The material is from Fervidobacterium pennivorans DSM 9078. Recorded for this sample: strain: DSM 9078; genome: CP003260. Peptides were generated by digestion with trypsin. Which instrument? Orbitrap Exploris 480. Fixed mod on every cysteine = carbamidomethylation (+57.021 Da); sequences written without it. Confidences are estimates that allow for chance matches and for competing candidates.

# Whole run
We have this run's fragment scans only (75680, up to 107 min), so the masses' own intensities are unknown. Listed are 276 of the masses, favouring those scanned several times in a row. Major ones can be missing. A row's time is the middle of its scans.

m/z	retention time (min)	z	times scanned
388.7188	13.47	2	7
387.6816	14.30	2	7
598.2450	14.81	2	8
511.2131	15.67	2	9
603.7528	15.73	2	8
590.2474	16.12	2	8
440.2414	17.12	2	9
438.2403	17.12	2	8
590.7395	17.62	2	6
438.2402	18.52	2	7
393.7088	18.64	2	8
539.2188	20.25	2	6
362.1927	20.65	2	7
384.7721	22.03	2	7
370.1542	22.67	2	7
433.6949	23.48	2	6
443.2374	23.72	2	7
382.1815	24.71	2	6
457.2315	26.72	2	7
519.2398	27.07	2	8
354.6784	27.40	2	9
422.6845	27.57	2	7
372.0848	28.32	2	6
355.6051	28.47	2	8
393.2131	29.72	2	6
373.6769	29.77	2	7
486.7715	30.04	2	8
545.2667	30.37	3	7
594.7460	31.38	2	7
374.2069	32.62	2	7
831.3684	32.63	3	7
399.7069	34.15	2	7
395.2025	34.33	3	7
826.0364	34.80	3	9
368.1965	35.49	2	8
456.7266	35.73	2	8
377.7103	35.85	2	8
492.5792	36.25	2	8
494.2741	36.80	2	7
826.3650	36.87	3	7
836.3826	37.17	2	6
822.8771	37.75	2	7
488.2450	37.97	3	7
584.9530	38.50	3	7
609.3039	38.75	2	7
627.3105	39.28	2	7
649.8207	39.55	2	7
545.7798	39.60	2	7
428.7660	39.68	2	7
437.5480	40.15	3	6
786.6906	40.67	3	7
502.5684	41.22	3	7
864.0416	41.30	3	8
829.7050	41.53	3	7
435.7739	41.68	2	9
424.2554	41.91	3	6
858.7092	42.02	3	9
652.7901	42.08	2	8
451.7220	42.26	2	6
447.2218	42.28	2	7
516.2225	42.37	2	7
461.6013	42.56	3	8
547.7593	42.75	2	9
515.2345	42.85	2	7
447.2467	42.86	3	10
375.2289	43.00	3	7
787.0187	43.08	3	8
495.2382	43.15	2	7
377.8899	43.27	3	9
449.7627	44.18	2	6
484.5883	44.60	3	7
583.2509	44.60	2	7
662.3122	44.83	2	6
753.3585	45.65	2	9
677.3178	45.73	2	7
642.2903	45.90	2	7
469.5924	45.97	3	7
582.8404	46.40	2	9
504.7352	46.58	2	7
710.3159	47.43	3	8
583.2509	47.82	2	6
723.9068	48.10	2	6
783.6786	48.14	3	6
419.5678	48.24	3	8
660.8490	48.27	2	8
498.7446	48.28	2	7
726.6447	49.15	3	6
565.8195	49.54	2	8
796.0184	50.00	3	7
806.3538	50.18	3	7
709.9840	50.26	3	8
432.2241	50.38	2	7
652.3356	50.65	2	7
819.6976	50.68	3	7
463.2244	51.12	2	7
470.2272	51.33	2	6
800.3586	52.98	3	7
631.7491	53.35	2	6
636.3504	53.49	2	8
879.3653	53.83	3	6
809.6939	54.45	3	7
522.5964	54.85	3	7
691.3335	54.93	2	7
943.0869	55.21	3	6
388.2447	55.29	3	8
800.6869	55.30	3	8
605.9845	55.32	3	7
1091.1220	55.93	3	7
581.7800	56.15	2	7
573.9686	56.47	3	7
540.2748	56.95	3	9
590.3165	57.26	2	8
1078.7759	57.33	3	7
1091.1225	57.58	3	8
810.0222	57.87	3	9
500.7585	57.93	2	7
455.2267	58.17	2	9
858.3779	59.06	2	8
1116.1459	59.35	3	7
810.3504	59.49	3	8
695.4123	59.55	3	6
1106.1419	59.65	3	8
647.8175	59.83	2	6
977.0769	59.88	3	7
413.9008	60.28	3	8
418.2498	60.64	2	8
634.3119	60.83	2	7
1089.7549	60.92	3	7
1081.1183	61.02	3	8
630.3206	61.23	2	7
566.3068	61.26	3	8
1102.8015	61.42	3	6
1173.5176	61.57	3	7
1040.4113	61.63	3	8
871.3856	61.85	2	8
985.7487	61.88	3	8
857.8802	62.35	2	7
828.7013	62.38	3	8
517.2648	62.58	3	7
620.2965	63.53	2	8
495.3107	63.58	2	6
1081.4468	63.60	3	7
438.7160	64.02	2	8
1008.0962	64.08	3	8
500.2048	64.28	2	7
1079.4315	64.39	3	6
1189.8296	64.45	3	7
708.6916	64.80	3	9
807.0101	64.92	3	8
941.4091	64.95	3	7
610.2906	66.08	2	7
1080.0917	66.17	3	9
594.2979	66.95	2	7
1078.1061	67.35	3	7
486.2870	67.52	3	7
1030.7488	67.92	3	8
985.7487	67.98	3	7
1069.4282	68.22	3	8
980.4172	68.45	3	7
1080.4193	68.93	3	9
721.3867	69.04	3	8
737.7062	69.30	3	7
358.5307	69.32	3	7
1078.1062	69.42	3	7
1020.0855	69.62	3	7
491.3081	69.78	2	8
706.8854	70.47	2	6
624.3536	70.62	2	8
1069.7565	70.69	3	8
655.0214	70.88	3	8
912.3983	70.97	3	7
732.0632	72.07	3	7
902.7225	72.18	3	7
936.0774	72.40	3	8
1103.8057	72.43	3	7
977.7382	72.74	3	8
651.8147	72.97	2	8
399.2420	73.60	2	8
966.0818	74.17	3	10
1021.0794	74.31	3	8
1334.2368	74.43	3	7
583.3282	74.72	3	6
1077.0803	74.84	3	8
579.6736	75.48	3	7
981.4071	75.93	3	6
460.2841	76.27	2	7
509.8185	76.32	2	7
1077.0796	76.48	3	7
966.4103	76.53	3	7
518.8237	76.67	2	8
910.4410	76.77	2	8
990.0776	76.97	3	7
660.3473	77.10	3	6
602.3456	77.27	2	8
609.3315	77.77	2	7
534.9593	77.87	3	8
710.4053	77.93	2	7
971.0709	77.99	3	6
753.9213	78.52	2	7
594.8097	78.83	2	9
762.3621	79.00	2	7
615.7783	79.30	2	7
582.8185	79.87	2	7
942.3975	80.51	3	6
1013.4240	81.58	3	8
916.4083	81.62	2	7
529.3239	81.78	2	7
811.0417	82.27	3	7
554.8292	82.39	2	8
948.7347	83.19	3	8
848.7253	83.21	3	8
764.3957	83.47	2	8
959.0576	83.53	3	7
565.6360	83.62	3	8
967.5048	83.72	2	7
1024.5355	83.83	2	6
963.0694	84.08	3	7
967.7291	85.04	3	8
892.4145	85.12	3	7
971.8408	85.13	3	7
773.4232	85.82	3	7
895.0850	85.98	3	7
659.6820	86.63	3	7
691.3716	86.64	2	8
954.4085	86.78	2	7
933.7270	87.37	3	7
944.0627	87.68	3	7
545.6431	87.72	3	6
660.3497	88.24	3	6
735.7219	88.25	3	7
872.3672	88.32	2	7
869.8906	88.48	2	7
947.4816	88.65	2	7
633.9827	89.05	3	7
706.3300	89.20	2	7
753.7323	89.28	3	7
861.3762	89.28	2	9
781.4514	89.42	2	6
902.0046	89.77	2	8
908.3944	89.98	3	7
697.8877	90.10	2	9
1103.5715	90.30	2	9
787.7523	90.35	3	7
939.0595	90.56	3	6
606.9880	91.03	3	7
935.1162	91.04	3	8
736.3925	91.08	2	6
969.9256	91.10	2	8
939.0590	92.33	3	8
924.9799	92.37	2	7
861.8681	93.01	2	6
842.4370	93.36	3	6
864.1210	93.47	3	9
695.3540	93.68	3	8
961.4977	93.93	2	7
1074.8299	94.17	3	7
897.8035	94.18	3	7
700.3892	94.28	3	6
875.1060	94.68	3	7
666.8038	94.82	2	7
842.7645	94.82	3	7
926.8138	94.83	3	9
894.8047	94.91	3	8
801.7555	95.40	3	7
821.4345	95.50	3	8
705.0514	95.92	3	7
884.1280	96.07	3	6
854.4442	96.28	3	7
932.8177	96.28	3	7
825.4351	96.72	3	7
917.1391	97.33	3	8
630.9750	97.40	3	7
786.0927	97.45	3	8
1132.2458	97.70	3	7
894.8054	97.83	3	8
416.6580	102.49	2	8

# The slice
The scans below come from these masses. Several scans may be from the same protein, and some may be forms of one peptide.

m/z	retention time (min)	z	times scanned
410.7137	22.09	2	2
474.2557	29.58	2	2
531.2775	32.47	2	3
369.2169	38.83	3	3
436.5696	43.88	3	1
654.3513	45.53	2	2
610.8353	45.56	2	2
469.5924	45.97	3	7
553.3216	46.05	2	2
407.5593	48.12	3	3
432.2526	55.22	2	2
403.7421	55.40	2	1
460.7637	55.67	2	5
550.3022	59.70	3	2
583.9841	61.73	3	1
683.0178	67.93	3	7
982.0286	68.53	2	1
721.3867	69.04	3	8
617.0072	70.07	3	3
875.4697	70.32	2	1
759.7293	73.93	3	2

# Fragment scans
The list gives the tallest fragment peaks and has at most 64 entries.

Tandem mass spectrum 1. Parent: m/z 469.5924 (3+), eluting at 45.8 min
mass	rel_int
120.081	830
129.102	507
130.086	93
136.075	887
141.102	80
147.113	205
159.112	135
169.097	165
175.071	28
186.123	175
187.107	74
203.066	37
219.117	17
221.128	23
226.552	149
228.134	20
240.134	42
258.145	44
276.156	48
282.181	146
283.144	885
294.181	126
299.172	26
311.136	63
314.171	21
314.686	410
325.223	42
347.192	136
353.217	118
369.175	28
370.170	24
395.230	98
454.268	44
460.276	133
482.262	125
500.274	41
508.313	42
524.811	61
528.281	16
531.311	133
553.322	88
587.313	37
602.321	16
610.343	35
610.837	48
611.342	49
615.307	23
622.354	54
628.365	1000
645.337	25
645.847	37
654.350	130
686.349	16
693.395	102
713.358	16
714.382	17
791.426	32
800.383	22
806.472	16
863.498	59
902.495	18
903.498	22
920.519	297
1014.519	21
Ions assigned: y1 +K 147.113; y2 +F 294.181; y3 +T 395.230; y4 +L 508.313; y5 +N 622.354; y6 +A 693.395; y7 +I 806.472; y8 +G 863.498; y9 +G 920.519; y10^2 +K 524.811; y11^2 +G 553.322; y12^2 +D 610.837; y13^2 +S 654.350; b2 +VS 187.107; b8 714.382; y1-18 129.102; y1-17 130.086; y9-17 903.498; y12-17^2 602.321; y13-18^2 645.337; y13-17^2 645.847; b2-18 169.097; a2 159.112; internal GGI 228.134; internal IAN 299.172; imm F 120.081; y12^2 iso1 611.342
Assignment: VSDGKGGIANLTFK
Est. probability: 99%
Runners-up: -

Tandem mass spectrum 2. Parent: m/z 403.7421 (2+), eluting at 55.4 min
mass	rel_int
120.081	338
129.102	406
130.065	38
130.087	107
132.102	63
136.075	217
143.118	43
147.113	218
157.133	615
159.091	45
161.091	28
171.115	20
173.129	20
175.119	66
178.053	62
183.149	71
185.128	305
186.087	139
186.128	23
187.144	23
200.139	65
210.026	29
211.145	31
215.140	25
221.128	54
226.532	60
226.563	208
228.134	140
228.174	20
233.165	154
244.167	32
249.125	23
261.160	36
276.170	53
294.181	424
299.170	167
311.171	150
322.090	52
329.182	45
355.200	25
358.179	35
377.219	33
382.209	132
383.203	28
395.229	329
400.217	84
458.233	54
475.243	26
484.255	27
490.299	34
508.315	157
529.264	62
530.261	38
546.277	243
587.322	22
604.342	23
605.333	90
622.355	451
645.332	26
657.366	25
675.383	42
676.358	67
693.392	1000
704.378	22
Relative to scan 1, this peptide measures about 600.29 Da lighter. The peaks in common include scan 1's y1, y2, y3, y4, y5 and y6.
Ions assigned: y1 +K 147.113; y2 +F 294.181; y3 +T 395.229; y4 +L 508.315; y5 +N 622.355; y6 +A 693.392; b2 +IA 185.128; b3 +N 299.170; y1-18 129.102; y1-17 130.087; y2-18 276.170; y3-18 377.219; y4-18 490.299; y5-18 604.342; y5-17 605.333; y6-18 675.383; a2 157.133; internal AN 186.087; internal LT-28 187.144; internal NL-28 200.139; internal LT 215.140; internal TF-28 221.128; internal NL 228.134; internal TF 249.125; internal NLT-18 311.171; internal NLT 329.182; internal ANLT 400.217; imm F 120.081
Assignment: IANLTFK
Est. probability: 99%
Runners-up: -

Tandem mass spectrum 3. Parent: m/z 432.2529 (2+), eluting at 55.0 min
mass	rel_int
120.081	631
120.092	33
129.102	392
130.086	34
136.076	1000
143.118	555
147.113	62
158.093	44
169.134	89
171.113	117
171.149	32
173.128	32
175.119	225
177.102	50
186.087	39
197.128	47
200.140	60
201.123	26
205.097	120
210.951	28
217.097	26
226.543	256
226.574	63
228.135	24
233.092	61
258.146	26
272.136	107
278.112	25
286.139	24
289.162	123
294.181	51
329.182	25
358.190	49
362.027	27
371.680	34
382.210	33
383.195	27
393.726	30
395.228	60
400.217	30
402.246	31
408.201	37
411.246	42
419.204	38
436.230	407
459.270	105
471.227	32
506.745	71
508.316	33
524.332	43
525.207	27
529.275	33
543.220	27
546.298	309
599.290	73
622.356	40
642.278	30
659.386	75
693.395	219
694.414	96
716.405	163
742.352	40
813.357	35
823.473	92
Compared with scan 2, the neutral mass is about 57.02 Da heavier. Recurring here: scan 2's y1, y2, y3, y4, y5 and y6.
Ions assigned: y1 +K 147.113; y2 +F 294.181; y3 +T 395.228; y4 +L 508.316; y5 +N 622.356; y6 +A 693.395; b2 +GI 171.113; y1-18 129.102; y1-17 130.086; a2 143.118; internal NLT 329.182; internal ANLT 400.217; imm F 120.081
Assignment: GIANLTFK
Est. probability: 90%
Runners-up: -

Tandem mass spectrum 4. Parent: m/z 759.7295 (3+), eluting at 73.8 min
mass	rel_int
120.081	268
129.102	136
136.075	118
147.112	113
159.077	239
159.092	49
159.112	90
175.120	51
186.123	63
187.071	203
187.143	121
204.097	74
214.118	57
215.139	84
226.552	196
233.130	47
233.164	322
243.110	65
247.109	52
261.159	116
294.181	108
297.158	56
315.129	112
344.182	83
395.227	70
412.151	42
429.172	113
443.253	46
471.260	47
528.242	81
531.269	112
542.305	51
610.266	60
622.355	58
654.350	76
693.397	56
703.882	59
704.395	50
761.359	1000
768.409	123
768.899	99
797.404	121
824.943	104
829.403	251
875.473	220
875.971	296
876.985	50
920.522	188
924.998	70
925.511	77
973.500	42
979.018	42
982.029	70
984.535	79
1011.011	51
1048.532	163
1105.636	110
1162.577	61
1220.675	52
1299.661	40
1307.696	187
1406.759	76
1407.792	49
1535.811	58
Compared with scan 1, the neutral mass is about 870.41 Da heavier. Shared peaks include scan 1's y1, y2, y3, y5, y6, y9 and y13^2.
Ions assigned: y1 +K 147.112; y2 +F 294.181; y3 +T 395.227; y5 +NL 622.355; y6 +A 693.397; y9 +GGI 920.522; y11 +GK 1105.636; y12 +D 1220.675; y13 +S 1307.696; y13^2 654.350; y14 +V 1406.759; y14^2 703.882; y15 +E 1535.811; y15^2 768.409; y16^2 +I 824.943; y17^2 +T 875.473; y18^2 +V 924.998; y19^2 +N 982.029; b2 +DA 187.071; b3 +Q 315.129; b4 +N 429.172; b5 +V 528.242; y1-18 129.102; y19-17^2 973.500; b4-17 412.151; a2 159.077; internal TIE 344.182; internal VTIE 443.253; imm F 120.081; y17^2 iso1 875.971
Assignment: DAQNVTIEVSDGKGGIANLTFK
Est. probability: 99%
Runners-up: -

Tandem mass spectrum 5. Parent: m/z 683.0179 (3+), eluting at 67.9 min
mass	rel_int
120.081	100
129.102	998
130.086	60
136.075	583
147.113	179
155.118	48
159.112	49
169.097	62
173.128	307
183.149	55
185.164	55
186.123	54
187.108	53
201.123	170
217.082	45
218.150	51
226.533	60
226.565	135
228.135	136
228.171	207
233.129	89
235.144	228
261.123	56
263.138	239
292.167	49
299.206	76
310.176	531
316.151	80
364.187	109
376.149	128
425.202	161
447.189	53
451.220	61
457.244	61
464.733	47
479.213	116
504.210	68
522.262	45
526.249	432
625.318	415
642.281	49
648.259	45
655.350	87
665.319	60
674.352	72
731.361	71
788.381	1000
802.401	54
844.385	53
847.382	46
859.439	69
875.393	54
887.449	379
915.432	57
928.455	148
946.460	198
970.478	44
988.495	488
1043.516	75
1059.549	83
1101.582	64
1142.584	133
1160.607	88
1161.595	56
Ions assigned: y1 +K 147.113; y2 +Y 310.176; y3 +D 425.202; y4 +T 526.249; y5 +V 625.318; y6 +Y 788.381; y7 +V 887.449; y8 +T 988.495; y9 +L 1101.582; b2 +VK 228.171; b3 +A 299.206; b6 +PYD 674.352; b8 +GA 802.401; b10 +GS 946.460; b11 +L 1059.549; y1-18 129.102; y1-17 130.086; y2-18 292.167; y8-18 970.478; b10-18 928.455; b10-18^2 464.733; b12-18 1142.584; internal AP 169.097; internal SL-28 173.128; internal SL 201.123; internal TD 217.082; internal PY-28 233.129; internal VY-28 235.144; internal PY 261.123; internal VY 263.138; internal VTD 316.151; internal TVY 364.187; internal PYD 376.149; internal APYD 447.189; internal YVTD 479.213; internal PYDGA 504.210; imm Y 136.075
Assignment: VKAPYDGAGSLTVYVTDYK
Est. probability: 99%
Runners-up: -

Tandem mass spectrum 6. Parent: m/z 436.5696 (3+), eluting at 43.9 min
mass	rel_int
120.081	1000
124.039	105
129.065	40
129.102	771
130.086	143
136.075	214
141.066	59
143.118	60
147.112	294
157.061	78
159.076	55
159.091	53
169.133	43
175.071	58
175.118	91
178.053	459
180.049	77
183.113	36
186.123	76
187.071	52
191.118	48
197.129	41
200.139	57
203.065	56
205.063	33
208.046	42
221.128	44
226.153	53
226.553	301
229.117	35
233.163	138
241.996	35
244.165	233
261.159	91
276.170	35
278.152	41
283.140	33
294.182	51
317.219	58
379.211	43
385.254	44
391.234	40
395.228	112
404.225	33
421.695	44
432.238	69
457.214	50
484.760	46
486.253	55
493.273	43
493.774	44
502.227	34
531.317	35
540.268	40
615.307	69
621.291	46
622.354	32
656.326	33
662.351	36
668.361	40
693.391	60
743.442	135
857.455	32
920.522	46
Against scan 1, the neutral mass is about 99.07 Da lighter. The peaks in common include scan 1's y1, y2, y3, y5, y6 and y9. Moved by the same mass: that scan's b8 to 615.307 (b7 here).
Ions assigned: y1 +K 147.112; y2 +F 294.182; y3 +T 395.228; y5 +NL 622.354; y6 +A 693.391; y9 +GGI 920.522; b2 +SD 203.065; b6 502.227; b7 +I 615.307; y1-18 129.102; y1-17 130.086; y2-18 276.170; a2 175.071; imm F 120.081
Assignment: SDGKGGIANLTFK
Est. probability: 99%
Runners-up: -

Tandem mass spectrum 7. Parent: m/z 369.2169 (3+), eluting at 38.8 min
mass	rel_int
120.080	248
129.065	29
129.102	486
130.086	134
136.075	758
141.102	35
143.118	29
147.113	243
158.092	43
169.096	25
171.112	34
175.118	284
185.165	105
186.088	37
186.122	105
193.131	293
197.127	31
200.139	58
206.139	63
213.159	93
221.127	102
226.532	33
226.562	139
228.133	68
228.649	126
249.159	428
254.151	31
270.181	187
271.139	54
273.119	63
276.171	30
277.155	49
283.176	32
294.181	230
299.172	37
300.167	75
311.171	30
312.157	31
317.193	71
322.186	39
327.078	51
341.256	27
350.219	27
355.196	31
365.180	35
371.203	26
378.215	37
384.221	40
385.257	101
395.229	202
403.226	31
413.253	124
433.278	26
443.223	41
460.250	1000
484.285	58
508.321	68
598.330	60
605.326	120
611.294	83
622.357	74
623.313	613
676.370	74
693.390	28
Against scan 6, the neutral mass is about 202.06 Da lighter. Shared peaks include that scan's y1, y2, y3, y5 and y6. Shifted by that mass: scan 6's b6 to 300.167 (b4 here), b7 to 413.253 (b5 here).
Ions assigned: y1 +K 147.113; y2 +F 294.181; y3 +T 395.229; y4 +L 508.321; y5 +N 622.357; y6 +A 693.390; b2 +GK 186.122; b4 +GG 300.167; b5 +I 413.253; b6 +A 484.285; b7 +N 598.330; y1-18 129.102; y1-17 130.086; y2-18 276.171; y2-17 277.155; y5-17 605.326; y6-17 676.370; b2-17 169.096; a5 385.257; internal GGI 228.133; internal IAN 299.172; imm F 120.080
Assignment: GKGGIANLTFK
Est. probability: 99%
Runners-up: -

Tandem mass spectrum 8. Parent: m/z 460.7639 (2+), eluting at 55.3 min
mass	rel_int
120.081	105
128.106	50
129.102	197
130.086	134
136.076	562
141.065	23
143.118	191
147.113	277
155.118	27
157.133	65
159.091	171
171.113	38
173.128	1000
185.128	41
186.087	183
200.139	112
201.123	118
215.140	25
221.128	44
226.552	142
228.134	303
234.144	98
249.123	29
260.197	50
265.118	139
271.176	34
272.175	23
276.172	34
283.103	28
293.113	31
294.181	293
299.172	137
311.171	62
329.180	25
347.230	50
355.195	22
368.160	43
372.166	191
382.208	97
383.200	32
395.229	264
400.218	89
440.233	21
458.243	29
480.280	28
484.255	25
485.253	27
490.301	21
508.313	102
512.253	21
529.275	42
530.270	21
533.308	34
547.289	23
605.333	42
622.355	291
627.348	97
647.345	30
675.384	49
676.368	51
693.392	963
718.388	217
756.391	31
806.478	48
Against scan 3, the neutral mass is about 57.02 Da heavier. The peaks in common include that scan's y1, y2, y3, y4, y5 and y6. Moved by the same mass: that scan's b2 to 228.134 (b3 here).
Ions assigned: y1 +K 147.113; y2 +F 294.181; y3 +T 395.229; y4 +L 508.313; y5 +N 622.355; y6 +A 693.392; y7 +I 806.478; b3 +GGI 228.134; b4 +A 299.172; b7 +NLT 627.348; y1-18 129.102; y1-17 130.086; y2-18 276.172; y4-18 490.301; y5-17 605.333; y6-18 675.384; y6-17 676.368; a3 200.139; a4 271.176; internal GI-28 143.118; internal IA-28 157.133; internal GI 171.113; internal IA 185.128; internal AN 186.087; internal LT 215.140; internal TF-28 221.128; internal TF 249.123; internal NLT-18 311.171; internal NLT 329.180; internal ANLT 400.218; imm F 120.081
Assignment: GGIANLTFK
Est. probability: 99%
Runners-up: -

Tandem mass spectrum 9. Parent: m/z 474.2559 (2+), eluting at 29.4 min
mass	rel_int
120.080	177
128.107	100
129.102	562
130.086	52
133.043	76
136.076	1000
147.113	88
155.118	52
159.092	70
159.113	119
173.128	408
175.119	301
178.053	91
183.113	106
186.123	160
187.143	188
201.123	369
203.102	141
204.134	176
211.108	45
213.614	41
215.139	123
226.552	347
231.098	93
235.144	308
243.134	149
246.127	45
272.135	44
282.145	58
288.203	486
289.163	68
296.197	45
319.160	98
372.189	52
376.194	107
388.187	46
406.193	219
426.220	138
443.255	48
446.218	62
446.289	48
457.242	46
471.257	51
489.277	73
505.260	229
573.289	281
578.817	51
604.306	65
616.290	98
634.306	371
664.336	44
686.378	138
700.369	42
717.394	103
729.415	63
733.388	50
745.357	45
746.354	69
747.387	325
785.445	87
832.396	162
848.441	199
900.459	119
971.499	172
Ions assigned: y1 +K 147.113; y2 +G 204.134; y3 +D 319.160; y4 +S 406.193; y5 +V 505.260; y6 +E 634.306; y7 +I 747.387; y8 +T 848.441; b2 +VT 201.123; b4 +IE 443.255; y1-18 129.102; y1-17 130.086; y2-18 186.123; y4-18 388.187; y6-18 616.290; b2-18 183.113; b3-18 296.197; a2 173.128
Assignment: VTIEVSDGK
Est. probability: 99%
Runners-up: -

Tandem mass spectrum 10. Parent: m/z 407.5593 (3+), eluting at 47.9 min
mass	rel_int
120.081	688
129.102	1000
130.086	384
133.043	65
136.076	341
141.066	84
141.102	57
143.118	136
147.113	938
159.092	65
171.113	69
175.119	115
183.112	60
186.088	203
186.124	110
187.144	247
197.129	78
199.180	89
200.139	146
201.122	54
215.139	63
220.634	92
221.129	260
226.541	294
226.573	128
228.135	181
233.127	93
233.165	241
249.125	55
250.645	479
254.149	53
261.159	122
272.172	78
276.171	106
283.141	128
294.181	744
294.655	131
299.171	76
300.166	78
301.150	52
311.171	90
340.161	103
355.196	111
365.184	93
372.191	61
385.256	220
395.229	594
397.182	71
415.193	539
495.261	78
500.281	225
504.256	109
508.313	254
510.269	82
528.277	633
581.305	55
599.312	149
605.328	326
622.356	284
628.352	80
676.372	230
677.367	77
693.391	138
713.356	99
Relative to scan 6, the neutral mass is about 87.03 Da lighter. The peaks in common include scan 6's y1, y2, y3, y5 and y6. Moved by the same mass: that scan's b6 to 415.193 (b5 here), b7 to 528.277 (b6 here).
Ions assigned: y1 +K 147.113; y2 +F 294.181; y3 +T 395.229; y4 +L 508.313; y5 +N 622.356; y6 +A 693.391; b3 +DGK 301.150; b5 +GG 415.193; b6 +I 528.277; b7 +A 599.312; b8 +N 713.356; y1-18 129.102; y1-17 130.086; y2-18 276.171; y5-17 605.328; y6-17 676.372; b3-18 283.141; b4-18 340.161; b5-18 397.182; b6-18 510.269; b7-18 581.305; a6 500.281; internal GI-28 143.118; internal GI 171.113; internal AN 186.088; internal GK 186.124; internal LT-28 187.144; internal LT-18 197.129; internal NL-28 200.139; internal LT 215.139; internal TF-28 221.129; internal NL 228.135; internal TF 249.125; internal IAN 299.171; internal GKGG 300.166; imm F 120.081
Assignment: DGKGGIANLTFK
Est. probability: 99%
Runners-up: -

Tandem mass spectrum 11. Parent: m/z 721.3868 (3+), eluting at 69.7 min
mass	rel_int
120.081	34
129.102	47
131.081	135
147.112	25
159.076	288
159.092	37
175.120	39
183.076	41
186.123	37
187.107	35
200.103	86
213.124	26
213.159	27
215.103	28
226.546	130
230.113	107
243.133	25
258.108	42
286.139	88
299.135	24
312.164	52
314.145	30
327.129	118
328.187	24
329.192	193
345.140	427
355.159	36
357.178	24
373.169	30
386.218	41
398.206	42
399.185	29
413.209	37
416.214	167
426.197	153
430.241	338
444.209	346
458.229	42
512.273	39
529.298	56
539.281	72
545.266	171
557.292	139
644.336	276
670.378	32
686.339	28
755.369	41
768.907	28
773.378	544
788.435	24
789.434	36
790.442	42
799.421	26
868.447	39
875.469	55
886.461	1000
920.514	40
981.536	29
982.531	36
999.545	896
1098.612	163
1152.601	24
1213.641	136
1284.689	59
Against scan 4, the neutral mass is about 115.03 Da lighter. Shared peaks include scan 4's y1, y9 and y17^2. Shifted by that mass: that scan's b3 to 200.103 (b2 here), b4 to 314.145 (b3 here), b5 to 413.209 (b4 here).
Ions assigned: y1 +K 147.112; y9 920.514; y17^2 875.469; b2 +AQ 200.103; b3 +N 314.145; b4 +V 413.209; y1-18 129.102; b2-17 183.076; imm F 120.081
Assignment: AQNVTIEVSDGKGGIANLTFK
Est. probability: 60%
Runners-up: -

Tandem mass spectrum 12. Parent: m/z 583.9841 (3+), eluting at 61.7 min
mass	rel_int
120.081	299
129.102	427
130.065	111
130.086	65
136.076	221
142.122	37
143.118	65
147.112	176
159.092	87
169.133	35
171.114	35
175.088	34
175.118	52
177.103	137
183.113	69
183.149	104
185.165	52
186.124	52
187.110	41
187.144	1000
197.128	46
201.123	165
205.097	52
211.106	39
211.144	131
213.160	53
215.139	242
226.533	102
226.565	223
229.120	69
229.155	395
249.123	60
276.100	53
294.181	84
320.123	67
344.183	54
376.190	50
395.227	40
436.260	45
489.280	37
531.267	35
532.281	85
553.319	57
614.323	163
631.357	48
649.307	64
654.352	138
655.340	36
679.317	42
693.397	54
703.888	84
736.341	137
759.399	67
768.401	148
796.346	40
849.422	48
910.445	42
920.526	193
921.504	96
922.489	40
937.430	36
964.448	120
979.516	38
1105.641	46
Relative to scan 1, the neutral mass is about 343.18 Da heavier. The peaks in common include that scan's y1, y2, y3, y6, y9, y11^2 and y13^2.
Ions assigned: y1 +K 147.112; y2 +F 294.181; y3 +T 395.227; y6 +ANL 693.397; y9 +GGI 920.526; y11 +GK 1105.641; y11^2 553.319; y13^2 +SD 654.352; y14^2 +V 703.888; y15^2 +E 768.401; b2 +TI 215.139; b3 +E 344.183; y1-18 129.102; y1-17 130.086; y15-18^2 759.399; b2-18 197.128; a2 187.144; internal GI-28 143.118; internal GI 171.114; internal GK 186.124; internal VS 187.110; internal EV-28 201.123; internal EV-18 211.106; internal EV 229.120; internal TF 249.123; imm F 120.081
Assignment: TIEVSDGKGGIANLTFK
Est. probability: 99%
Runners-up: -

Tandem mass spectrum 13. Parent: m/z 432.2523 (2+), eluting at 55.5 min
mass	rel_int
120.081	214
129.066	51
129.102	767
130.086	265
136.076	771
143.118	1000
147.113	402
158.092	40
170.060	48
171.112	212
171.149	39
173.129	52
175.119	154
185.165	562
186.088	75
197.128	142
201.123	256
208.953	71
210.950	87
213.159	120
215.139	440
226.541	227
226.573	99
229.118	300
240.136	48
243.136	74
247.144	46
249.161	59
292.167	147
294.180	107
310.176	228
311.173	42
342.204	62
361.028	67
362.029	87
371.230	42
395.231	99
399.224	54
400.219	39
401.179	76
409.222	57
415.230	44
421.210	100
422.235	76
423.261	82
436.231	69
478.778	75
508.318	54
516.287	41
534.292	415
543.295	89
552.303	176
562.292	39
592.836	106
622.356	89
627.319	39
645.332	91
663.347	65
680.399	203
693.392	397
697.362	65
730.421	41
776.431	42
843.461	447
Same precursor as scan 3. The peaks in common include that scan's b2, y1, y2, y3, y4, y5 and y6.
Ions assigned: y1 +K 147.113; y2 +F 294.180; y3 +T 395.231; y4 +L 508.318; y5 +N 622.356; y6 +A 693.392; b2 +GI 171.112; y1-18 129.102; y1-17 130.086; a2 143.118; internal ANLT 400.219; imm F 120.081
Assignment: GIANLTFK
Est. probability: 99%
Runners-up: -

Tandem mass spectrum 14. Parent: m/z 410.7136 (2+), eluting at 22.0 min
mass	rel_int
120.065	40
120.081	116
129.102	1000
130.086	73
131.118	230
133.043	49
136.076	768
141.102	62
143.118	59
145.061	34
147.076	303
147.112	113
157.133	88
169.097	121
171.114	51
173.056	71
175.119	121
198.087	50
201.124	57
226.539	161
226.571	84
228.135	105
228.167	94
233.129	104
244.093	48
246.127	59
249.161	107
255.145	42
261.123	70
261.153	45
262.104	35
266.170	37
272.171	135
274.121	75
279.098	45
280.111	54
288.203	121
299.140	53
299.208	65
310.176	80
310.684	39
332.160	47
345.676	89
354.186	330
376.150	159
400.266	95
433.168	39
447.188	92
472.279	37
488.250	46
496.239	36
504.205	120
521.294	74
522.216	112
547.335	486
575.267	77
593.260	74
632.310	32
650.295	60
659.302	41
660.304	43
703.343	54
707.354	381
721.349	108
Ions assigned: y2 +GA 147.076; y3 +D 262.104; y5 +PY 522.216; y6 +A 593.260; y7 +K 721.349; b2 +VK 228.167; b3 +A 299.208; y3-18 244.093; y5-18 504.205; y7-18 703.343; internal APY 332.160; internal PYD 376.150; internal PYDG 433.168; internal APYD 447.188; imm Y 136.076
Assignment: VKAPYDGA
Est. probability: 95%
Runners-up: -

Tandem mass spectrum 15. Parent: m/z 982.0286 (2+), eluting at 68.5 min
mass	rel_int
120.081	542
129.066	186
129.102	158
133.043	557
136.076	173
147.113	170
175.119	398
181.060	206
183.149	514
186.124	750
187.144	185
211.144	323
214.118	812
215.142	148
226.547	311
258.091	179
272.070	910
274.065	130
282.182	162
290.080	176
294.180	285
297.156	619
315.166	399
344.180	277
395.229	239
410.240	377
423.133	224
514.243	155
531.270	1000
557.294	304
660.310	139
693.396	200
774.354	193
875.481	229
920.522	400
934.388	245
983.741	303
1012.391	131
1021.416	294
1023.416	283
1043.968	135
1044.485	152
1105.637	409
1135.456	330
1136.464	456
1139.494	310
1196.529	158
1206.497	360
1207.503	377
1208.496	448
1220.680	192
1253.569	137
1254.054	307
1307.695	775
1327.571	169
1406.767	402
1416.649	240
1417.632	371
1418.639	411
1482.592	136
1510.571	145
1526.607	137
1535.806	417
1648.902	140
Against scan 12, this peptide measures about 213.11 Da heavier. Shared peaks include that scan's y1, y2, y3, y6, y9 and y11. Moved by the same mass: scan 12's b3 to 557.294 (b5 here).
Ions assigned: y1 +K 147.113; y2 +F 294.180; y3 +T 395.229; y6 +ANL 693.396; y9 +GGI 920.522; y11 +GK 1105.637; y12 +D 1220.680; y13 +S 1307.695; y14 +V 1406.767; y15 +E 1535.806; y16 +I 1648.902; y17^2 +T 875.481; b2 +NV 214.118; b3 +T 315.166; b5 +IE 557.294; y1-18 129.102; b3-18 297.156; b4-18 410.240; a2 186.124; internal TIE 344.180; imm F 120.081
Assignment: NVTIEVSDGKGGIANLTFK
Est. probability: 99%
Runners-up: -

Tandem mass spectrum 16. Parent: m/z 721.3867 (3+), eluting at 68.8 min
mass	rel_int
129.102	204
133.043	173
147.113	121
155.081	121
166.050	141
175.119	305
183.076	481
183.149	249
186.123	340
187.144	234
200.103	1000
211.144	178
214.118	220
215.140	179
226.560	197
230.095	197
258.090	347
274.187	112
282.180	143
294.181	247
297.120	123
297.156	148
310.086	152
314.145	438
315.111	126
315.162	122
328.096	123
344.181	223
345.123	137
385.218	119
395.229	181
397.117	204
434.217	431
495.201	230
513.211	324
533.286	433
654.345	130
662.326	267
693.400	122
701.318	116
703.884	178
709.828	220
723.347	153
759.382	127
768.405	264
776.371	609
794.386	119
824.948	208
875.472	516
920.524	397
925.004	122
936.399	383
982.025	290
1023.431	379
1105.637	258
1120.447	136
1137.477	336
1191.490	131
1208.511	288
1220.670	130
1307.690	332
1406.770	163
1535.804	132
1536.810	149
Relative to scan 4, this peptide measures about 115.03 Da lighter. Shared peaks include scan 4's y14, y14^2, y15, y15^2, y16^2, y17^2, y18^2 and y19^2. Shifted by that mass: that scan's b3 to 200.103 (b2 here), b4 to 314.145 (b3 here).
Ions assigned: y1 +K 147.113; y2 +F 294.181; y3 +T 395.229; y6 +ANL 693.400; y9 +GGI 920.524; y11 +GK 1105.637; y12 +D 1220.670; y13 +S 1307.690; y13^2 654.345; y14 +V 1406.770; y14^2 703.884; y15 +E 1535.804; y15^2 768.405; y16^2 +I 824.948; y17^2 +T 875.472; y18^2 +V 925.004; y19^2 +N 982.025; b2 +AQ 200.103; b3 +N 314.145; y1-18 129.102; b2-17 183.076; b3-17 297.120; internal TIE 344.181; y15 iso1 1536.810
Assignment: AQNVTIEVSDGKGGIANLTFK
Est. probability: 99%
Runners-up: -

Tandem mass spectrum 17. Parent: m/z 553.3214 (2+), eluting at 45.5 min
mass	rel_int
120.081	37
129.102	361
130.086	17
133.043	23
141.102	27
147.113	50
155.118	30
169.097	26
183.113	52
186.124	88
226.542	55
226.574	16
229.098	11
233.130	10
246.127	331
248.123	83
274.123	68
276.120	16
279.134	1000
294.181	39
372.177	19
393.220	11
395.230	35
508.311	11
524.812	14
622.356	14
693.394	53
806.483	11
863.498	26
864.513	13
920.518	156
Same neutral mass as scan 7, at another charge, but 7 min later. Shared peaks include scan 7's b2, y1, y2, y3, y4, y5 and y6.
Ions assigned: y1 +K 147.113; y2 +F 294.181; y3 +T 395.230; y4 +L 508.311; y5 +N 622.356; y6 +A 693.394; y7 +I 806.483; y8 +G 863.498; y9 +G 920.518; y10^2 +K 524.812; b2 +GK 186.124; y1-18 129.102; y1-17 130.086; b2-17 169.097; imm F 120.081
Assignment: GKGGIANLTFK
Est. probability: 99%
Runners-up: -

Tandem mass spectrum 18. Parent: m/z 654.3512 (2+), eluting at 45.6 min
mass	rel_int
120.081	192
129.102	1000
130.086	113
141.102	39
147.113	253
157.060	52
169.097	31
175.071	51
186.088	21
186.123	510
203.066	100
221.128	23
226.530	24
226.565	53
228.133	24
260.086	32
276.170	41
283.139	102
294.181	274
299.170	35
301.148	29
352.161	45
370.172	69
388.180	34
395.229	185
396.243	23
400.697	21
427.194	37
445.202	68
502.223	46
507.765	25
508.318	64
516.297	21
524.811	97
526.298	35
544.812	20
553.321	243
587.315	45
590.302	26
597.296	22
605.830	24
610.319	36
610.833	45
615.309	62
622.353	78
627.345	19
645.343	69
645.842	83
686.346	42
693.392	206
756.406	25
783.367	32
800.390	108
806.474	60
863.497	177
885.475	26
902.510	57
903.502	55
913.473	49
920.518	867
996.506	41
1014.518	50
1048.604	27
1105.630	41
Same neutral mass as scan 6, in a different charge state, but 2 min later. The peaks in common include scan 6's b6, b7, y1, y2, y3, y5, y6 and y9.
Ions assigned: y1 +K 147.113; y2 +F 294.181; y3 +T 395.229; y4 +L 508.318; y5 +N 622.353; y6 +A 693.392; y7 +I 806.474; y8 +G 863.497; y9 +G 920.518; y10 +K 1048.604; y10^2 524.811; y11 +G 1105.630; y11^2 553.321; y12^2 +D 610.833; b2 +SD 203.066; b3 +G 260.086; b4 +K 388.180; b5 +G 445.202; b6 +G 502.223; b7 +I 615.309; b8 +A 686.346; b9 +N 800.390; b9^2 400.697; b10 +L 913.473; b11 +T 1014.518; b11^2 507.765; y1-18 129.102; y1-17 130.086; y2-18 276.170; y9-18 902.510; y9-17 903.502; y10-17^2 516.297; y11-17^2 544.812; b4-18 370.172; b5-18 427.194; b7-18 597.296; b9-17 783.367; b11-18 996.506; a2 175.071; a7 587.315; a10 885.475; precursor-18^2 645.343; precursor-17^2 645.842; internal AN 186.088; internal GK 186.123; internal NL 228.133; internal IAN 299.170; internal DGK 301.148; imm F 120.081
Assignment: SDGKGGIANLTFK
Est. probability: 99%
Runners-up: -

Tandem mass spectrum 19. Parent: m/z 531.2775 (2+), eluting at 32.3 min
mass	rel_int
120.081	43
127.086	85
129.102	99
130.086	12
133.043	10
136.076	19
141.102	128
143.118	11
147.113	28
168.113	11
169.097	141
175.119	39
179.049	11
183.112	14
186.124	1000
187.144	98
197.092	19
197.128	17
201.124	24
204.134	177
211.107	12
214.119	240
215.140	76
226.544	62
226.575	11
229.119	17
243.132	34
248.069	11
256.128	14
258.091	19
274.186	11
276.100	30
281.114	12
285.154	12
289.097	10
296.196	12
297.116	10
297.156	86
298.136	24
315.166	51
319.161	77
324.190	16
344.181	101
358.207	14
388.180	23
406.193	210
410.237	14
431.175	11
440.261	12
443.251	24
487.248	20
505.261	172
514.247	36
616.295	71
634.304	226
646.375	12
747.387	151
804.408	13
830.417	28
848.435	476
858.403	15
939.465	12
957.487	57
Against scan 9, the neutral mass is about 114.04 Da heavier. The peaks in common include scan 9's y1, y2, y3, y4, y5, y6, y7 and y8. Moved by the same mass: that scan's b2 to 315.166 (b3 here).
Ions assigned: y1 +K 147.113; y2 +G 204.134; y3 +D 319.161; y4 +S 406.193; y5 +V 505.261; y6 +E 634.304; y7 +I 747.387; y8 +T 848.435; b2 +NV 214.119; b3 +T 315.166; y1-18 129.102; y1-17 130.086; y4-18 388.180; y5-18 487.248; y6-18 616.295; y8-18 830.417; b2-17 197.092; b3-18 297.156; b4-18 410.237; a2 186.124; internal VT-18 183.112; internal TI-28 187.144; internal TI-18 197.128; internal VT 201.124; internal EV-18 211.107; internal TI 215.140; internal EV 229.119; internal IE 243.132; internal TIE 344.181; internal EVSD 431.175; internal VTIE 443.251
Assignment: NVTIEVSDGK
Est. probability: 99%
Runners-up: -

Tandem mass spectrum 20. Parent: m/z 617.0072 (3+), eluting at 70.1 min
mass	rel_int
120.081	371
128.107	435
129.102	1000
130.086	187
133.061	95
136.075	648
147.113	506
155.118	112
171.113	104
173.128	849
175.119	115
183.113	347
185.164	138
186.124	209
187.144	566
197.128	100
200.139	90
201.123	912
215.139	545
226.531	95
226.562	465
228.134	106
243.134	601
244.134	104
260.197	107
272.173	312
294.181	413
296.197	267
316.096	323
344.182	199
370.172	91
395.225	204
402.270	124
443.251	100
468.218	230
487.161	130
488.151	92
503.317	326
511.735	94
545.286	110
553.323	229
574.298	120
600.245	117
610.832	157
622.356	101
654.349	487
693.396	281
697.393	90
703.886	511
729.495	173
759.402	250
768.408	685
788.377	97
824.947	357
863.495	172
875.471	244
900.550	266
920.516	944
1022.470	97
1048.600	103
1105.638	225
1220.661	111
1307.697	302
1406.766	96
Against scan 12, the neutral mass is about 99.07 Da heavier. Shared peaks include scan 12's y3, y6, y9, y11, y11^2, y13^2, y14^2 and y15^2. Shifted by that mass: that scan's b3 to 443.251 (b4 here).
Ions assigned: y1 +K 147.113; y2 +F 294.181; y3 +T 395.225; y5 +NL 622.356; y6 +A 693.396; y8 +GI 863.495; y9 +G 920.516; y10 +K 1048.600; y11 +G 1105.638; y11^2 553.323; y12 +D 1220.661; y12^2 610.832; y13 +S 1307.697; y13^2 654.349; y14 +V 1406.766; y14^2 703.886; y15^2 +E 768.408; y16^2 +I 824.947; y17^2 +T 875.471; b2 +VT 201.123; b4 +IE 443.251; y1-18 129.102; y1-17 130.086; y15-18^2 759.402; b2-18 183.113; b3-18 296.197; a2 173.128; internal GI 171.113; internal GK 186.124; internal TI-28 187.144; internal TI-18 197.128; internal NL-28 200.139; internal TI 215.139; internal NL 228.134; internal IE 243.134; internal TIE 344.182; imm F 120.081
Assignment: VTIEVSDGKGGIANLTFK
Est. probability: 99%
Runners-up: -

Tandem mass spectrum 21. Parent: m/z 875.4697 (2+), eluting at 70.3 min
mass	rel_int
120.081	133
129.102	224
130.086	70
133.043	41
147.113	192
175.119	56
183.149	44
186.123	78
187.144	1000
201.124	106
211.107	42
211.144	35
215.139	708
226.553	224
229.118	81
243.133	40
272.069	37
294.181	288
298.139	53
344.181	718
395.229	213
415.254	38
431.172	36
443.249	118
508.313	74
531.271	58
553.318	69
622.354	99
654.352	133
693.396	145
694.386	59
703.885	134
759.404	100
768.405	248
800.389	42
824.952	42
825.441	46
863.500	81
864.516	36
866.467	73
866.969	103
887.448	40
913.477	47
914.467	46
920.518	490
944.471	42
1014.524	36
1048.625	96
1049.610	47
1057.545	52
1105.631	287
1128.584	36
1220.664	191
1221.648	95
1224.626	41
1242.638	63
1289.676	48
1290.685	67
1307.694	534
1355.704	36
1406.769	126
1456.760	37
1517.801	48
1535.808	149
The same neutral mass as scan 12, in a different charge state, but 9 min later. Shared peaks include that scan's y3, y6, y9, y11, y11^2, y13^2, y14^2 and y15^2.
Ions assigned: y1 +K 147.113; y2 +F 294.181; y3 +T 395.229; y4 +L 508.313; y5 +N 622.354; y6 +A 693.396; y8 +GI 863.500; y9 +G 920.518; y10 +K 1048.625; y11 +G 1105.631; y11^2 553.318; y12 +D 1220.664; y13 +S 1307.694; y13^2 654.352; y14 +V 1406.769; y14^2 703.885; y15 +E 1535.808; y15^2 768.405; y16^2 +I 824.952; b2 +TI 215.139; b3 +E 344.181; b4 +V 443.249; b9 887.448; b10 +G 944.471; b11 +I 1057.545; b12 +A 1128.584; b13 +N 1242.638; b14 +L 1355.704; b15 +T 1456.760; y1-18 129.102; y1-17 130.086; y13-18 1289.676; y13-17 1290.685; y15-18 1517.801; y15-18^2 759.404; b13-18 1224.626; a2 187.144; a4 415.254; precursor-18^2 866.467; precursor-17^2 866.969; internal GK 186.123; internal EV-28 201.124; internal EV-18 211.107; internal EV 229.118; internal IE 243.133; imm F 120.081
Assignment: TIEVSDGKGGIANLTFK
Est. probability: 99%
Runners-up: -

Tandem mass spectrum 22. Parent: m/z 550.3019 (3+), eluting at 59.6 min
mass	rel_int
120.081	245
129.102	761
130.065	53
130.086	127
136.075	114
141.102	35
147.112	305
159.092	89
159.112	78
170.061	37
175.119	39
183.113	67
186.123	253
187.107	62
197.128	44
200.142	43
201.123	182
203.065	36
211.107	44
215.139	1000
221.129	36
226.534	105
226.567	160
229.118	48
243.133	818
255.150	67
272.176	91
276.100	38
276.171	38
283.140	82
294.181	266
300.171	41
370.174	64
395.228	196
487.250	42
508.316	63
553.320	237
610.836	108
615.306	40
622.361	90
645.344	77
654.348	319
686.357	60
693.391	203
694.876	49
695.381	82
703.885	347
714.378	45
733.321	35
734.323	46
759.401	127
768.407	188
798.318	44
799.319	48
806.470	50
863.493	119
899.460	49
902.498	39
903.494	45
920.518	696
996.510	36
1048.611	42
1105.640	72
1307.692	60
Relative to scan 21, the neutral mass is about 101.04 Da lighter. Shared peaks include that scan's y9, y10, y11, y11^2, y13, y13^2, y14^2 and y15^2. Moved by the same mass: scan 21's b3 to 243.133 (b2 here).
Ions assigned: y1 +K 147.112; y2 +F 294.181; y3 +T 395.228; y4 +L 508.316; y5 +N 622.361; y6 +A 693.391; y7 +I 806.470; y8 +G 863.493; y9 +G 920.518; y10 +K 1048.611; y11 +G 1105.640; y11^2 553.320; y12^2 +D 610.836; y13 +S 1307.692; y13^2 654.348; y14^2 +V 703.885; y15^2 +E 768.407; b2 +IE 243.133; y1-18 129.102; y1-17 130.086; y2-18 276.171; y9-18 902.498; y9-17 903.494; y13-18^2 645.344; y14-18^2 694.876; y15-18^2 759.401; a2 215.139; internal VS-28 159.112; internal GK 186.123; internal VS 187.107; internal EV-28 201.123; internal SD 203.065; internal EV-18 211.107; internal EV 229.118; imm F 120.081; y14-18^2 iso1 695.381
Assignment: IEVSDGKGGIANLTFK
Est. probability: 99%
Runners-up: -

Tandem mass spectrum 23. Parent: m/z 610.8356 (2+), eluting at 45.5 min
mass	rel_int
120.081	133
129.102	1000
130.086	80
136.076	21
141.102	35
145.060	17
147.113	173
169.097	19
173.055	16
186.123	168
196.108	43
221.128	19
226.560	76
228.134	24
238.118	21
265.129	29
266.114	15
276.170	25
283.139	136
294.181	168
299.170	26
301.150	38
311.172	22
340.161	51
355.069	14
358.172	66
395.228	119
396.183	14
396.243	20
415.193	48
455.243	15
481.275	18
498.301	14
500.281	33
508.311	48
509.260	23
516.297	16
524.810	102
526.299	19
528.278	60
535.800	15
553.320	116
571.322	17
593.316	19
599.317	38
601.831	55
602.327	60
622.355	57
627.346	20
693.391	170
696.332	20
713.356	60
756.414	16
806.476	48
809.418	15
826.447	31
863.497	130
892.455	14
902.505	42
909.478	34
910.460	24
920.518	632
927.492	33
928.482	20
The same neutral mass as scan 10, in a different charge state, but 2 min earlier. Recurring here: that scan's b7, b8, y1, y2, y3, y4, y5 and y6.
Ions assigned: y1 +K 147.113; y2 +F 294.181; y3 +T 395.228; y4 +L 508.311; y5 +N 622.355; y6 +A 693.391; y7 +I 806.476; y8 +G 863.497; y9 +G 920.518; y10^2 +K 524.810; y11^2 +G 553.320; b2 +DG 173.055; b3 +K 301.150; b4 +G 358.172; b5 +G 415.193; b6 +I 528.278; b7 +A 599.317; b8 +N 713.356; b9 +L 826.447; b10 +T 927.492; y1-18 129.102; y1-17 130.086; y2-18 276.170; y9-18 902.505; y10-17^2 516.297; b3-18 283.139; b4-18 340.161; b8-17 696.332; b9-17 809.418; b10-18 909.478; b10-17 910.460; b10-18^2 455.243; a2 145.060; a6 500.281; a7 571.322; precursor-18^2 601.831; precursor-17^2 602.327; internal GK 186.123; internal NL 228.134; internal IAN 299.170; imm F 120.081
Assignment: DGKGGIANLTFK
Est. probability: 99%
Runners-up: -

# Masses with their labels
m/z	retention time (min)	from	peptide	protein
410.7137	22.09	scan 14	VKAPYDGA	Uncharacterized protein (H9UD27)
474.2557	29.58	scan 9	VTIEVSDGK	Uncharacterized protein (H9UD27)
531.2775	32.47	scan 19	NVTIEVSDGK	Uncharacterized protein (H9UD27)
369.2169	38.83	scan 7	GKGGIANLTFK	Uncharacterized protein (H9UD27)
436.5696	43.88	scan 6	SDGKGGIANLTFK	Uncharacterized protein (H9UD27)
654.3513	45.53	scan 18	SDGKGGIANLTFK	Uncharacterized protein (H9UD27)
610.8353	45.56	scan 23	DGKGGIANLTFK	Uncharacterized protein (H9UD27)
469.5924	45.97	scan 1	VSDGKGGIANLTFK	Uncharacterized protein (H9UD27)
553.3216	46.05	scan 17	GKGGIANLTFK	Uncharacterized protein (H9UD27)
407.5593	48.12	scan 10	DGKGGIANLTFK	Uncharacterized protein (H9UD27)
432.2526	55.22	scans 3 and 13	GIANLTFK	Uncharacterized protein (H9UD27)
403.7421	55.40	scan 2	IANLTFK	Uncharacterized protein (H9UD27)
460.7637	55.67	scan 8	GGIANLTFK	Uncharacterized protein (H9UD27)
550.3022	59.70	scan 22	IEVSDGKGGIANLTFK	Uncharacterized protein (H9UD27)
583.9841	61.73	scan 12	TIEVSDGKGGIANLTFK	Uncharacterized protein (H9UD27)
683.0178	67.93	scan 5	VKAPYDGAGSLTVYVTDYK	Uncharacterized protein (H9UD27)
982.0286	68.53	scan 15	NVTIEVSDGKGGIANLTFK	Uncharacterized protein (H9UD27)
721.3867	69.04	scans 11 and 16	AQNVTIEVSDGKGGIANLTFK	Uncharacterized protein (H9UD27)
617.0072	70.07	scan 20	VTIEVSDGKGGIANLTFK	Uncharacterized protein (H9UD27)
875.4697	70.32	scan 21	TIEVSDGKGGIANLTFK	Uncharacterized protein (H9UD27)
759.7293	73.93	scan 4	DAQNVTIEVSDGKGGIANLTFK	Uncharacterized protein (H9UD27)

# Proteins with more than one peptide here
- Scans 1, 2, 3, 4, 5, 6, 7, 8, 9, 10, 12, 13, 14, 15, 16, 17, 18, 19, 20, 21, 22 and 23: 17 peptides of Uncharacterized protein (Ferpe_1343, H9UD27). These scans cover residues 277-317 of its 804 residues. Scan 11 may belong here too.